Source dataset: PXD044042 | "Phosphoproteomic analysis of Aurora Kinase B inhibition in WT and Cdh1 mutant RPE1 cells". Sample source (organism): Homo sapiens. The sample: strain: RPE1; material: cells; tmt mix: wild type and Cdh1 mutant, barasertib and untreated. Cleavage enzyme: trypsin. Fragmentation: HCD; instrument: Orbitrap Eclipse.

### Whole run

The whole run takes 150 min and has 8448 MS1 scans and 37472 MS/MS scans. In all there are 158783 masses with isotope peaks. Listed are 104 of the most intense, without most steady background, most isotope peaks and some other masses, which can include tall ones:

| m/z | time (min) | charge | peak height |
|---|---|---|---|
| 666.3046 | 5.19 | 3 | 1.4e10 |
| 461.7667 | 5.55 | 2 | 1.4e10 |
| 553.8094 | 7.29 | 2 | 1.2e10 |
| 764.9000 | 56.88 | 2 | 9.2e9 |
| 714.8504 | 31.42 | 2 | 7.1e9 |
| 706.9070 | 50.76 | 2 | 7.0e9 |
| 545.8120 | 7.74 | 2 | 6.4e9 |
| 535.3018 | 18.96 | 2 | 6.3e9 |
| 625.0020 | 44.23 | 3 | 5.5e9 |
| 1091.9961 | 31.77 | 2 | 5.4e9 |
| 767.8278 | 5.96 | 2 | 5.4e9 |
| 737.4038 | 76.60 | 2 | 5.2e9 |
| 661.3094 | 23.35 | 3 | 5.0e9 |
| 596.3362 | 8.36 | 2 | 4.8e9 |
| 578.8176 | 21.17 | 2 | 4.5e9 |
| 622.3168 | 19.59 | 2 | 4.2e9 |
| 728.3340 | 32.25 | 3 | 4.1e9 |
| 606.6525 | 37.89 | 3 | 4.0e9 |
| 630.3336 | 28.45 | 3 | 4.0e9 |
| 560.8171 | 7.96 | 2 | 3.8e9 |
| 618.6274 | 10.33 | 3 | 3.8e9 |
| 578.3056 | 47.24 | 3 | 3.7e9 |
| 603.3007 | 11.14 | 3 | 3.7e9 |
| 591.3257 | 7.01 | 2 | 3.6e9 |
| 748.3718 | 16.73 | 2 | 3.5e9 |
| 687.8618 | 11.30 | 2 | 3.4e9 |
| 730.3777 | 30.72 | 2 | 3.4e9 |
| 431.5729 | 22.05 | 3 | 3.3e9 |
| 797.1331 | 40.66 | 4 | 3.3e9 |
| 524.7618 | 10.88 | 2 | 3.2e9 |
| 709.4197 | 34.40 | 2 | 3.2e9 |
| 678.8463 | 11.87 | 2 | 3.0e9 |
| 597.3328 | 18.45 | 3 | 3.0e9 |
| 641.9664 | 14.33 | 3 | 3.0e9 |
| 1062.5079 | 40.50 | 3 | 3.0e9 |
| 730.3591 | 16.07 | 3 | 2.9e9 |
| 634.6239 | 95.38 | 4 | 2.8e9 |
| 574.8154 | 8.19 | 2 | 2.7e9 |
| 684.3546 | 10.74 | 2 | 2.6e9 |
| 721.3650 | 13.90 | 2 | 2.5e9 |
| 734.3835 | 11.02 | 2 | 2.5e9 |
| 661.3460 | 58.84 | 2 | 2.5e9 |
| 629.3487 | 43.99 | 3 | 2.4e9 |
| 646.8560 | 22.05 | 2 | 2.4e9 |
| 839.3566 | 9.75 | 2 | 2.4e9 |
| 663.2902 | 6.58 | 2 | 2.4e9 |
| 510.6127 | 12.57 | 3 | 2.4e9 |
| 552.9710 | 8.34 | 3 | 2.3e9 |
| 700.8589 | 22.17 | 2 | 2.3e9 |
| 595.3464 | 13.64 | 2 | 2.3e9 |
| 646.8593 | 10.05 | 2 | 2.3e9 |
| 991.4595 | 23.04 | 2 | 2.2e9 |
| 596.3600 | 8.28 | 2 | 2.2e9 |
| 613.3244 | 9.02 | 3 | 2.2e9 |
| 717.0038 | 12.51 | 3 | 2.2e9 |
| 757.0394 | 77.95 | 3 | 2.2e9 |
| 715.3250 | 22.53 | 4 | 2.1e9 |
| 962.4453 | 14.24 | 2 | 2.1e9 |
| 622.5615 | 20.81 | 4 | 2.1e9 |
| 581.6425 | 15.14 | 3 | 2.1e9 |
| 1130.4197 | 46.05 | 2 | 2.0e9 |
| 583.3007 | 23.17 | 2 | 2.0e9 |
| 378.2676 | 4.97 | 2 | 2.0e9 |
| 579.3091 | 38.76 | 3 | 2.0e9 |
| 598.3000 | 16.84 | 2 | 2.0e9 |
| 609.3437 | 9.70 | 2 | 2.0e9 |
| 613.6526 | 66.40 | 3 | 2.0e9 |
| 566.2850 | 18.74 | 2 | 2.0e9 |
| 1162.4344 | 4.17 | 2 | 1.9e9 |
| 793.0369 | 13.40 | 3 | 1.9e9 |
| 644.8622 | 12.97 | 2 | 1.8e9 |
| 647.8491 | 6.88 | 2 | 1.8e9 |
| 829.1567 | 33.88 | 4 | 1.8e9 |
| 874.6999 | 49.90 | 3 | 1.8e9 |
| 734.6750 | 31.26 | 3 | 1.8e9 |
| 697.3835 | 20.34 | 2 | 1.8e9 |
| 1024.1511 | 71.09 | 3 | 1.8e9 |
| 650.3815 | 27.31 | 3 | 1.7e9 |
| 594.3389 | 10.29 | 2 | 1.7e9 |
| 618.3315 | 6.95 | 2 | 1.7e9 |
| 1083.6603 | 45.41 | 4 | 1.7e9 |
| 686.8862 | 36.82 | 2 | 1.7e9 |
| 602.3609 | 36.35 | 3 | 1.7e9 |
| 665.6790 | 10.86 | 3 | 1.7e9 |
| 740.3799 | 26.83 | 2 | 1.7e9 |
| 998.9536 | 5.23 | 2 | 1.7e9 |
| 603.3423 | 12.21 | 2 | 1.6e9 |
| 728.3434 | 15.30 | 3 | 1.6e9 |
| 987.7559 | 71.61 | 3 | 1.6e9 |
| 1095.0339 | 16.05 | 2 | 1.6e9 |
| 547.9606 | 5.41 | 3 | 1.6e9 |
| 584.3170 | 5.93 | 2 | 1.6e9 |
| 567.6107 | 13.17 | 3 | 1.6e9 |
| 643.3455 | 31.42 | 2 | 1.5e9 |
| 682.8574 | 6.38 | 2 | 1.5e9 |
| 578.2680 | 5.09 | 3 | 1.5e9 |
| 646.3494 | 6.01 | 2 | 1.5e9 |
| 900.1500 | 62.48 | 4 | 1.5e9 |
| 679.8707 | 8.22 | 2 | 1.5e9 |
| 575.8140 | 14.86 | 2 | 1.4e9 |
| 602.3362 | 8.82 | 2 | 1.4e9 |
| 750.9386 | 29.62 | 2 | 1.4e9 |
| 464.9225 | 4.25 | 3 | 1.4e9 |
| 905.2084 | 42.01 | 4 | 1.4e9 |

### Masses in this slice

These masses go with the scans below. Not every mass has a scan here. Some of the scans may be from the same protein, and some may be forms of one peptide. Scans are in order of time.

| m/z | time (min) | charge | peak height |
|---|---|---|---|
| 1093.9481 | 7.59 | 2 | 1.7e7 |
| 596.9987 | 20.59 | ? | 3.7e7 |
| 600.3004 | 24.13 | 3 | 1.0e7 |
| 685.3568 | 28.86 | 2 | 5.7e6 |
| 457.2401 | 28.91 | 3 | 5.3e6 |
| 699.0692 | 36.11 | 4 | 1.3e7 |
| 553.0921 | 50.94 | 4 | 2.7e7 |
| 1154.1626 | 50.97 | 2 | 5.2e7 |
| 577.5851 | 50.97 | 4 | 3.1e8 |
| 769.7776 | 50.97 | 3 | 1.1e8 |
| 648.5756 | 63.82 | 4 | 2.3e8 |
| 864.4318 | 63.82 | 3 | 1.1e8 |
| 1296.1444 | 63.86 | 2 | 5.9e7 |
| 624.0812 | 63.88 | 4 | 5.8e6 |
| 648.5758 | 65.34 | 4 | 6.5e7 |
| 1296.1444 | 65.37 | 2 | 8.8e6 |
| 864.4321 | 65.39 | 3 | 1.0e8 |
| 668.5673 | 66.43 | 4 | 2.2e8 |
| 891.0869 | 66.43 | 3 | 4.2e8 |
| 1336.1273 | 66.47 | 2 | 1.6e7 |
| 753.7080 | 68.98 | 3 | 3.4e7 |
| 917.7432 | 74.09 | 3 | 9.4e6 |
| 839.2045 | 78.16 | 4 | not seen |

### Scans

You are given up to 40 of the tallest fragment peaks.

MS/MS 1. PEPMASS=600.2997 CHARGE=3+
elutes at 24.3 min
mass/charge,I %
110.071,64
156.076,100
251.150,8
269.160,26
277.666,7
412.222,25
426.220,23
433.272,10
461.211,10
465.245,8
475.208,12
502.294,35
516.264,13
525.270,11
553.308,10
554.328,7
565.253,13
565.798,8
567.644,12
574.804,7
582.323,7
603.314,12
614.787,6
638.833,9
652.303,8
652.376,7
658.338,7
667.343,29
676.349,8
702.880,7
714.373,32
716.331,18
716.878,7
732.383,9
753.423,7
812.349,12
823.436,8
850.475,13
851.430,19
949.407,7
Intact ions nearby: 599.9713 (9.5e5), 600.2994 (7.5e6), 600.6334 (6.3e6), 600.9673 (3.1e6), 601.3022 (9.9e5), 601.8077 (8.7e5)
Suggested sequence: (+304.21)-QS(+79.97)PDHPTVGAGVLH (99%)
Protein: Microtubule-associated protein 1B (MAP1B, P46821)
Fragment ions: 156.08: y1; 269.16: y2; 553.31: y6; 652.38: y7; 753.42: y8; 850.48: y9; 433.27: b1; 812.35: b4; 949.41: b5; 475.21: b5^2+; 652.30: b9^2+; 716.33: b11^2+; 251.15: y2-18; 502.29: b2-98; 714.37: b4-98; 851.43: b5-98; 426.22: b5-98^2+; 525.27: b7-98^2+; 565.25: b7-18^2+; 574.80: b8-98^2+; 614.79: b8-18^2+; 603.31: b9-98^2+; 638.83: b10-98^2+; 667.34: b11-98^2+; 716.88: b12-98^2+; 110.07: immonium H

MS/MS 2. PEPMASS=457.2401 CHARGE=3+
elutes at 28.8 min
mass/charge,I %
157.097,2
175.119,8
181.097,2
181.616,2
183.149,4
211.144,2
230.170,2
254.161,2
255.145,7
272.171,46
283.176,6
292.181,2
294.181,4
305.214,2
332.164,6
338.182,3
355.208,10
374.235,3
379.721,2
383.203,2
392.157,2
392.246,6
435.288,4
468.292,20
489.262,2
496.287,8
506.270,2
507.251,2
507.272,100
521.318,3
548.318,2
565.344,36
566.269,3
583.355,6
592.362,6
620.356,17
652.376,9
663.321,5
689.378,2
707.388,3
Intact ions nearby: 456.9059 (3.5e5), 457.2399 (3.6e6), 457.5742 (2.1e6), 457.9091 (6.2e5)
Suggested sequence: (+304.21)-SDISPLT(+79.97)PR (99%)
Protein: Microtubule-associated protein 1B (MAP1B, P46821)
Fragment ions: 175.12: y1; 272.17: y2; 566.27: y4; 663.32: y5; 332.16: y5^2+; 392.25: b1; 507.27: b2; 620.36: b3; 707.39: b4; 254.16: y2-18; 255.15: y2-17; 355.21: y3-98; 468.29: y4-98; 565.34: y5-98; 283.18: y5-98^2+; 652.38: y6-98; 489.26: b2-18; 689.38: b4-18; 592.36: a3; 183.15: int(PL-28); 211.14: int(PL); 392.16: int(PLT(+79.97)); 305.21: intact tag

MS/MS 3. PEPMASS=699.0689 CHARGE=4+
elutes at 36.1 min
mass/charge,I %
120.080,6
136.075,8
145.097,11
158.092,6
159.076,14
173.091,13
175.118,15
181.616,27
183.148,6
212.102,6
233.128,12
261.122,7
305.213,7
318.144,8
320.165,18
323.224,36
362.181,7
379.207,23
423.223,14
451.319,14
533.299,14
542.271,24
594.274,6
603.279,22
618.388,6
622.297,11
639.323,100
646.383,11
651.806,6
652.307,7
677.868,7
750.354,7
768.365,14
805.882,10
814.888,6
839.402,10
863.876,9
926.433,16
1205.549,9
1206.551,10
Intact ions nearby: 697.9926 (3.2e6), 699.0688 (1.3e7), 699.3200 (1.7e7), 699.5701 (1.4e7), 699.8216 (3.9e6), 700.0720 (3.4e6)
Suggested sequence: (+304.21)-TATC(+57.02)HSSSS(+79.97)PPIDAASAEPYGFR (35%); (+304.21)-TATC(+57.02)HS(+79.97)SSSPPIDAASAEPYGFR (15%); (+304.21)-T(+79.97)ATC(+57.02)HSSSSPPIDAASAEPYGFR (10%); (+304.21)-TATC(+57.02)HSSS(+79.97)SPPIDAASAEPYGFR (10%)
Protein: Microtubule-associated protein 1B (MAP1B, P46821), if the peptide is right
Fragment ions (best match): 175.12: y1; 379.21: y3; 542.27: y4; 639.32: y5; 320.17: y5^2+; 768.37: y6; 839.40: y7; 926.43: y8; 158.09: y1-17; 362.18: y3-17; 622.30: y5-17; 750.35: y6-18; 863.88: y16-18^2+; 1205.55: b9-98; 603.28: b9-98^2+; 651.81: b10-98^2+; 145.10: int(AT-28); 159.08: int(AS); 173.09: int(AT); 233.13: int(PY-28); 261.12: int(PY); 318.14: int(PYG); 423.22: int(PPID); 120.08: immonium F; 136.08: immonium Y; 305.21: intact tag; 652.31: b10-98^2+ M+1; 1206.55: b9-98 M+1

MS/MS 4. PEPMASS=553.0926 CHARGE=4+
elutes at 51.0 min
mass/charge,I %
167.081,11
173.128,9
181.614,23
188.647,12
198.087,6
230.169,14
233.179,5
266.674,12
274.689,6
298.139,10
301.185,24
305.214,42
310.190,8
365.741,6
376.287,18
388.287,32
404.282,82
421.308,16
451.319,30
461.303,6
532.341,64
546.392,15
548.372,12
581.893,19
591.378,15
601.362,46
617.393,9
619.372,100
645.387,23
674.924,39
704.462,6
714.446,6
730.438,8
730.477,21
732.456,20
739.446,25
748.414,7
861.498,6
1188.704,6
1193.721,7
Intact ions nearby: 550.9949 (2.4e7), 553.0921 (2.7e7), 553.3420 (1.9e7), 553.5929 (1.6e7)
Suggested sequence: (+304.21)-VQSLEGEK(+304.21)LS(-18.01)PK(+304.21) (90%)
Protein: Microtubule-associated protein 1B (MAP1B, P46821)
Fragment ions: 451.32: y1; 548.37: y2; 274.69: y2^2+; 617.39: y3; 730.48: y4; 365.74: y4^2+; 581.89: y5^2+; 674.92: y7^2+; 739.45: y8^2+; 404.28: b1; 532.34: b2; 619.37: b3; 732.46: b4; 861.50: b5; 730.44: y8-18^2+; 601.36: b3-18; 714.45: b4-18; 376.29: a1; 591.38: a3; 704.46: a4; 167.08: int(S(-18.01)P); 546.39: int(K(+304.21)L); 748.41: int(EGEK(+304.21)); 305.21: intact tag

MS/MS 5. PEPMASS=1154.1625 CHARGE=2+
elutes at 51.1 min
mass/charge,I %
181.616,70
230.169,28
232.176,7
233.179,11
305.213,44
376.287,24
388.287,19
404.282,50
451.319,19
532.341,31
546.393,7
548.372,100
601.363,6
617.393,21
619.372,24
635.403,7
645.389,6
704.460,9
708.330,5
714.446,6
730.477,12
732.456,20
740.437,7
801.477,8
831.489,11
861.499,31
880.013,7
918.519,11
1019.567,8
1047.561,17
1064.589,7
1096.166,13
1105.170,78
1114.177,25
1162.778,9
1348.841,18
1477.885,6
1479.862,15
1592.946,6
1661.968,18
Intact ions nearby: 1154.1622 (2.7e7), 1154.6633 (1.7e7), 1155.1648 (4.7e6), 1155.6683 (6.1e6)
Compared with scan 4, the neutral mass is about 97.97 Da heavier. Recurring here: that scan's b1, b2, b3, b4, b5, y1 and y2.
Suggested sequence: (+304.21)-VQSLEGEK(+304.21)LS(+79.97)PK(+304.21) (99%)
Protein: Microtubule-associated protein 1B (MAP1B, P46821)
Fragment ions: 451.32: y1; 548.37: y2; 404.28: b1; 532.34: b2; 619.37: b3; 732.46: b4; 861.50: b5; 918.52: b6; 1047.56: b7; 1479.86: b8; 740.44: b8^2+; 1592.95: b9; 617.39: y3-98; 730.48: y4-98; 1162.78: y5-98; 1348.84: y7-98; 1477.89: y8-98; 601.36: b3-18; 714.45: b4-18; 1661.97: b10-98; 831.49: b10-98^2+; 880.01: b11-98^2+; 376.29: a1; 704.46: a4; 1019.57: a7; 1105.17: p-98^2+; 546.39: int(K(+304.21)L); 305.21: intact tag

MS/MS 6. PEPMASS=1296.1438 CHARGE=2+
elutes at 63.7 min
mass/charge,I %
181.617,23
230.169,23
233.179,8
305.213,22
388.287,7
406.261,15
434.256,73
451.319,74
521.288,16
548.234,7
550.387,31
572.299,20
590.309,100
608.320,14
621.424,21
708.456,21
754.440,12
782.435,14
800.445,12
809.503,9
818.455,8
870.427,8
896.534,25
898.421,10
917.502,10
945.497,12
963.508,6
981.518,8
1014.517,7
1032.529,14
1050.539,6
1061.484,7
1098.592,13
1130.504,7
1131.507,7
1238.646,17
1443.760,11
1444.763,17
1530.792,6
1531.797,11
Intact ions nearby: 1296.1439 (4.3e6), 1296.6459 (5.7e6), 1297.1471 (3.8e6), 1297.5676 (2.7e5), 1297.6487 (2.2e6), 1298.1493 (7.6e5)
Suggested sequence: (+304.21)-ESS(+79.97)PLYSPTFSDSTSAVK(+304.21) (90%); (+304.21)-ESSPLYS(+79.97)PTFSDSTSAVK(+304.21) (10%)
Protein: Microtubule-associated protein 1B (MAP1B, P46821)
Fragment ions (best match): 451.32: y1; 550.39: y2; 621.42: y3; 708.46: y4; 809.50: y5; 896.53: y6; 1098.59: y8; 1443.76: y11; 1530.79: y12; 434.26: b1; 521.29: b2; 898.42: b5; 1061.48: b6; 590.31: b3-98; 800.45: b5-98; 963.51: b6-98; 1050.54: b7-98; 1130.50: b7-18; 406.26: a1; 870.43: a5; 548.23: int(PTFSD); 305.21: intact tag; 1131.51: b7-18 M+1; 1444.76: y11 M+1; 1531.80: y12 M+1

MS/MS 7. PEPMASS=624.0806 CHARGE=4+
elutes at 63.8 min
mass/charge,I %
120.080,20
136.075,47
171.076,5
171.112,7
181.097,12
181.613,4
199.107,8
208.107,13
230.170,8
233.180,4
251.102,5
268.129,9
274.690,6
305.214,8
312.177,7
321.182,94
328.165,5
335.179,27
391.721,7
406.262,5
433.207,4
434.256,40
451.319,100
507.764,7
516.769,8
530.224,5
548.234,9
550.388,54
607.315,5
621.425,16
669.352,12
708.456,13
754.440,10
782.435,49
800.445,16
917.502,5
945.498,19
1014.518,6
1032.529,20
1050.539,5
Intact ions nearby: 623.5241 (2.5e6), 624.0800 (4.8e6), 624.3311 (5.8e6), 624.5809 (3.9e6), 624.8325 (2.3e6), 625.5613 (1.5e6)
Suggested sequence: (+304.21)-ES(-18.01)SPLYSPTFSDSTSAVK(+304.21) (20%); (+304.21)-ESS(-18.01)PLYSPTFSDSTSAVK(+304.21) (20%)
Protein: Microtubule-associated protein 1B (MAP1B, P46821), if the peptide is right
Fragment ions (best match): 451.32: y1; 550.39: y2; 621.43: y3; 708.46: y4; 434.26: b1; 800.45: b5; 1050.54: b7; 669.35: b4-18; 782.44: b5-18; 945.50: b6-18; 1032.53: b7-18; 406.26: a1; 171.11: int(AV); 181.10: int(PT-18); 199.11: int(PT); 251.10: int(YS); 433.21: int(SPTF); 548.23: int(PTFSD); 120.08: immonium F; 136.08: immonium Y; 305.21: intact tag

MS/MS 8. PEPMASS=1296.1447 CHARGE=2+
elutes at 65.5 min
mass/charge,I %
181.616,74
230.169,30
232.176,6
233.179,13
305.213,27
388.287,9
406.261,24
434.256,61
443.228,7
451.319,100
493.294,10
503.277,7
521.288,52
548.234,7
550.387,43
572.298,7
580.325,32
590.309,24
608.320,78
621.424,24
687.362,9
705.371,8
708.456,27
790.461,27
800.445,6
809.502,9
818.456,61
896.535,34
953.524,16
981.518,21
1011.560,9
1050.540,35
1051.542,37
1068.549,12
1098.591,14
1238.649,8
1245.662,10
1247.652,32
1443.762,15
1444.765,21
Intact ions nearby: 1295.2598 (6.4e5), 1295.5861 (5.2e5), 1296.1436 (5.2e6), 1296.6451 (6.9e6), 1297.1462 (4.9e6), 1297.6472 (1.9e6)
Same precursor as scan 6, but 2 min later. A modification may sit on another residue here, which would move the fragments between the two sites. Shared peaks include scan 6's y1, y2, y3, y4, y5, y6, y8 and y11.
Suggested sequence: (+304.21)-ESSPLYS(+79.97)PTFSDSTSAVK(+304.21) (95%)
Protein: Microtubule-associated protein 1B (MAP1B, P46821)
Fragment ions: 451.32: y1; 550.39: y2; 621.42: y3; 708.46: y4; 809.50: y5; 896.54: y6; 1011.56: y7; 1098.59: y8; 1245.66: y9; 1443.76: y11; 434.26: b1; 521.29: b2; 608.32: b3; 705.37: b4; 818.46: b5; 981.52: b6; 503.28: b2-18; 590.31: b3-18; 687.36: b4-18; 800.45: b5-18; 1050.54: b7-98; 406.26: a1; 493.29: a2; 580.33: a3; 790.46: a5; 953.52: a6; 548.23: int(PTFSD); 305.21: intact tag; 1051.54: b7-98 M+1; 1444.77: y11 M+1

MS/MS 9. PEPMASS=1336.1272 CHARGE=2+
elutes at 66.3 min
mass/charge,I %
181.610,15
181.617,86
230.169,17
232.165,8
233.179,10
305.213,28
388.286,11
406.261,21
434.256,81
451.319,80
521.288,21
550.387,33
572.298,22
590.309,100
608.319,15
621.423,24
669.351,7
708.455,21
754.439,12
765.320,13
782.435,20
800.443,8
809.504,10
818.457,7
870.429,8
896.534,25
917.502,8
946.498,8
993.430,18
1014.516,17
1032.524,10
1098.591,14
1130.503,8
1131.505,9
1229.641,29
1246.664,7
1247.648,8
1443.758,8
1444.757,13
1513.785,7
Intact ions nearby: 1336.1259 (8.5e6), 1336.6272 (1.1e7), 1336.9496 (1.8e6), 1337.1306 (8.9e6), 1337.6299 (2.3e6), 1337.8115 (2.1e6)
Compared with scan 8, the neutral mass is about 79.96 Da heavier. The peaks in common include that scan's y1, y2, y3, y4, y5, y6, y8 and y11.
Suggested sequence: (+304.21)-ESSPLY(+79.97)S(+79.97)PTFSDSTSAVK(+304.21) (95%)
Protein: Microtubule-associated protein 1B (MAP1B, P46821)
Fragment ions: 451.32: y1; 550.39: y2; 621.42: y3; 708.46: y4; 809.50: y5; 896.53: y6; 1098.59: y8; 1443.76: y11; 434.26: b1; 521.29: b2; 608.32: b3; 818.46: b5; 590.31: b3-18; 800.44: b5-18; 1130.50: b7-98; 406.26: a1; 305.21: intact tag; 1131.51: b7-98 M+1; 1444.76: y11 M+1

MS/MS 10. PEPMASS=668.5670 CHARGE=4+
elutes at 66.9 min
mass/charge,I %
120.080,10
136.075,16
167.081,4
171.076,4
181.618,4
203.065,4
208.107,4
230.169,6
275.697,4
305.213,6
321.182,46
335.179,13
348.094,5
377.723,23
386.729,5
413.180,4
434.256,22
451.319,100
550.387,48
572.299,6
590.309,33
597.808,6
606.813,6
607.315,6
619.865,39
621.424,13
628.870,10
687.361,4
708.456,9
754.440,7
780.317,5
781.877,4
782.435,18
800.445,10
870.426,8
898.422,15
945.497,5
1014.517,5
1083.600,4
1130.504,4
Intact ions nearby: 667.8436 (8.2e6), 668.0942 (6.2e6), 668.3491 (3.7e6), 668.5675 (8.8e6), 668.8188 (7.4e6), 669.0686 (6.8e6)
The same neutral mass as scan 9, at another charge. A modification may sit on another residue here, which would move the fragments between the two sites. Shared peaks include that scan's b1, y1, y2, y3 and y4.
Suggested sequence: (+304.21)-ESS(+79.97)PLYS(+79.97)PTFSDSTSAVK(+304.21) (65%); (+304.21)-ES(+79.97)SPLYS(+79.97)PTFSDSTSAVK(+304.21) (10%)
Protein: Microtubule-associated protein 1B (MAP1B, P46821), if the peptide is right
Fragment ions (best match): 451.32: y1; 550.39: y2; 275.70: y2^2+; 621.42: y3; 708.46: y4; 434.26: b1; 898.42: b5; 590.31: b3-98; 687.36: b4-98; 800.45: b5-98; 1130.50: b7-98; 870.43: a5; 203.07: int(SD); 120.08: immonium F; 136.08: immonium Y; 305.21: intact tag

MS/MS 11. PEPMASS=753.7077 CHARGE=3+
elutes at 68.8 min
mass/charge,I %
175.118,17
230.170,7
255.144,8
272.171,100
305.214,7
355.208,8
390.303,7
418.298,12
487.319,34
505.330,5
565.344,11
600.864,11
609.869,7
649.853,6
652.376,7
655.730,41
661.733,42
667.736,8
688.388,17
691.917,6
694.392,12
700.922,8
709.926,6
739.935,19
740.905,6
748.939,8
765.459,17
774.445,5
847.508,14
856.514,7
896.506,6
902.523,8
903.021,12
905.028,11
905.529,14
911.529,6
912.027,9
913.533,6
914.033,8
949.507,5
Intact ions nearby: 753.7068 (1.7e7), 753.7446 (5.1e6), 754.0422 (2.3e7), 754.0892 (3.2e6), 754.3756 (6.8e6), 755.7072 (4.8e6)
Suggested sequence: (+304.21)-LS(+79.97)PK(+304.21)S(+79.97)DISPLT(+79.97)PR (95%)
Protein: Microtubule-associated protein 1B (MAP1B, P46821)
Fragment ions: 175.12: y1; 272.17: y2; 418.30: b1; 255.14: y2-17; 355.21: y3-98; 565.34: y5-98; 652.38: y6-98; 765.46: y7-98; 487.32: b2-98; 649.85: b6-98^2+; 390.30: a1; 305.21: intact tag

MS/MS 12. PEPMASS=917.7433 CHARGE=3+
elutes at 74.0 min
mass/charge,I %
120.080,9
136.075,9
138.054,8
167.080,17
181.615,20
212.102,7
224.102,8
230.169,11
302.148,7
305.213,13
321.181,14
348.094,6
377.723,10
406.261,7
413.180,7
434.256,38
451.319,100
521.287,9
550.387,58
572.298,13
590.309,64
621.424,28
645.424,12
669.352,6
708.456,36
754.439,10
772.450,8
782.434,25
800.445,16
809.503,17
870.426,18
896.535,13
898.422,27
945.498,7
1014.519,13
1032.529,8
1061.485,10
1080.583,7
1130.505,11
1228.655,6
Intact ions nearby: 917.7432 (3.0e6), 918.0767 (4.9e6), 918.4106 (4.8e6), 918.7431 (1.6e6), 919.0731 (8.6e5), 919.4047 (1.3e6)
Relative to scan 9, this peptide measures about 79.97 Da heavier. The peaks in common include scan 9's b1, b2, y1, y2, y3, y4, y5 and y6. Moved by the same mass: scan 9's b5 to 898.42.
Suggested sequence: (+304.21)-ESS(+79.97)PLYS(+79.97)PTFS(+79.97)DSTSAVK(+304.21) (80%); (+304.21)-ESS(+79.97)PLYS(+79.97)PT(+79.97)FSDSTSAVK(+304.21) (15%)
Protein: Microtubule-associated protein 1B (MAP1B, P46821)
Fragment ions (best match): 451.32: y1; 550.39: y2; 621.42: y3; 708.46: y4; 809.50: y5; 896.54: y6; 434.26: b1; 521.29: b2; 898.42: b5; 1061.49: b6; 1080.58: y8-98; 590.31: b3-98; 800.45: b5-98; 1130.51: b7-98; 406.26: a1; 870.43: a5; 120.08: immonium F; 136.08: immonium Y; 305.21: intact tag

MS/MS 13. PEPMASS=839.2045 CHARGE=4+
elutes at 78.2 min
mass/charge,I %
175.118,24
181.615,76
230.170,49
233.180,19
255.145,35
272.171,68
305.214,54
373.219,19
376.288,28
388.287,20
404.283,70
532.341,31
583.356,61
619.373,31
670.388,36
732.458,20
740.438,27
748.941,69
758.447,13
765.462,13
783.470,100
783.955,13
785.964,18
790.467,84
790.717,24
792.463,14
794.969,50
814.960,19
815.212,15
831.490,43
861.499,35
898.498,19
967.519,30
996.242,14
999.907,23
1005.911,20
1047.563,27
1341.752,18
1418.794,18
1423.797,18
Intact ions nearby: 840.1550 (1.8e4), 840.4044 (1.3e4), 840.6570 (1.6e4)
Relative to scan 5, the neutral mass is about 1046.48 Da heavier. Recurring here: scan 5's b1, b2, b3, b4, b5, b7 and b8^2+.
Suggested sequence: (+304.21)-VQSLEGEK(+304.21)LS(+79.97)PK(+304.21)S(+79.97)DISPLTPR (99%)
Protein: Microtubule-associated protein 1B (MAP1B, P46821)
Fragment ions: 175.12: y1; 272.17: y2; 373.22: y3; 583.36: y5; 670.39: y6; 783.47: y7; 898.50: y8; 404.28: b1; 532.34: b2; 619.37: b3; 732.46: b4; 861.50: b5; 1047.56: b7; 740.44: b8^2+; 255.15: y2-17; 765.46: y7-18; 967.52: y9-98; 748.94: y11-98^2+; 831.49: b10-98^2+; 376.29: a1; 305.21: intact tag

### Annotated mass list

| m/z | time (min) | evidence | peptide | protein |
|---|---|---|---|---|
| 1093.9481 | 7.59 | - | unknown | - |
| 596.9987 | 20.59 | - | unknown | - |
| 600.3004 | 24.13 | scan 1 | (+304.21)-QS(+79.97)PDHPTVGAGVLH | MAP1B |
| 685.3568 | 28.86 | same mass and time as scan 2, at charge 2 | (+304.21)-SDISPLT(+79.97)PR | MAP1B |
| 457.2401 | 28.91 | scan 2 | (+304.21)-SDISPLT(+79.97)PR | MAP1B |
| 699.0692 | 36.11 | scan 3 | (+304.21)-TATC(+57.02)HSSSS(+79.97)PPIDAASAEPYGFR (only a guess) | MAP1B, if the peptide is right |
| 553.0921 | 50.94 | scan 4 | (+304.21)-VQSLEGEK(+304.21)LS(-18.01)PK(+304.21) | MAP1B |
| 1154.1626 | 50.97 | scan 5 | (+304.21)-VQSLEGEK(+304.21)LS(+79.97)PK(+304.21) | MAP1B |
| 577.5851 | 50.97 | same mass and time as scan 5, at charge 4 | (+304.21)-VQSLEGEK(+304.21)LS(+79.97)PK(+304.21) | MAP1B |
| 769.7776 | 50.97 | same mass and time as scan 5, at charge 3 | (+304.21)-VQSLEGEK(+304.21)LS(+79.97)PK(+304.21) | MAP1B |
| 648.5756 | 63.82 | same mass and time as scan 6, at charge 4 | (+304.21)-ESS(+79.97)PLYSPTFSDSTSAVK(+304.21) (site uncertain) | MAP1B |
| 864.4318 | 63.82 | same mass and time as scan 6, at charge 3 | (+304.21)-ESS(+79.97)PLYSPTFSDSTSAVK(+304.21) (site uncertain) | MAP1B |
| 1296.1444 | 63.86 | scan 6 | (+304.21)-ESS(+79.97)PLYSPTFSDSTSAVK(+304.21) (site uncertain) | MAP1B |
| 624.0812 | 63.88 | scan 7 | (+304.21)-ES(-18.01)SPLYSPTFSDSTSAVK(+304.21) (only a guess) | MAP1B, if the peptide is right |
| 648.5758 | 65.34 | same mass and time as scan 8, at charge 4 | (+304.21)-ESSPLYS(+79.97)PTFSDSTSAVK(+304.21) | MAP1B |
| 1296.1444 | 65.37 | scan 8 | (+304.21)-ESSPLYS(+79.97)PTFSDSTSAVK(+304.21) | MAP1B |
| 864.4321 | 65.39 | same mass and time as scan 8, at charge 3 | (+304.21)-ESSPLYS(+79.97)PTFSDSTSAVK(+304.21) | MAP1B |
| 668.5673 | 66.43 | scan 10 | (+304.21)-ESS(+79.97)PLYS(+79.97)PTFSDSTSAVK(+304.21) (uncertain) | MAP1B, if the peptide is right |
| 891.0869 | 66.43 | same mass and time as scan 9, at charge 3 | (+304.21)-ESSPLY(+79.97)S(+79.97)PTFSDSTSAVK(+304.21) | MAP1B |
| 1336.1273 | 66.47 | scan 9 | (+304.21)-ESSPLY(+79.97)S(+79.97)PTFSDSTSAVK(+304.21) | MAP1B |
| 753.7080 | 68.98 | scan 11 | (+304.21)-LS(+79.97)PK(+304.21)S(+79.97)DISPLT(+79.97)PR | MAP1B |
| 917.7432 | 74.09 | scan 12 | (+304.21)-ESS(+79.97)PLYS(+79.97)PTFS(+79.97)DSTSAVK(+304.21) (site uncertain) | MAP1B |
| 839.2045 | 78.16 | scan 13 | (+304.21)-VQSLEGEK(+304.21)LS(+79.97)PK(+304.21)S(+79.97)DISPLTPR | MAP1B |

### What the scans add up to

- Scans 1, 2, 4, 5, 6, 8, 9, 11, 12 and 13: 6 peptides of Microtubule-associated protein 1B (MAP1B, P46821). These scans cover residues 1665-1678 and 1770-1808 of its 2468 residues. Scans 3, 7 and 10 may belong here too.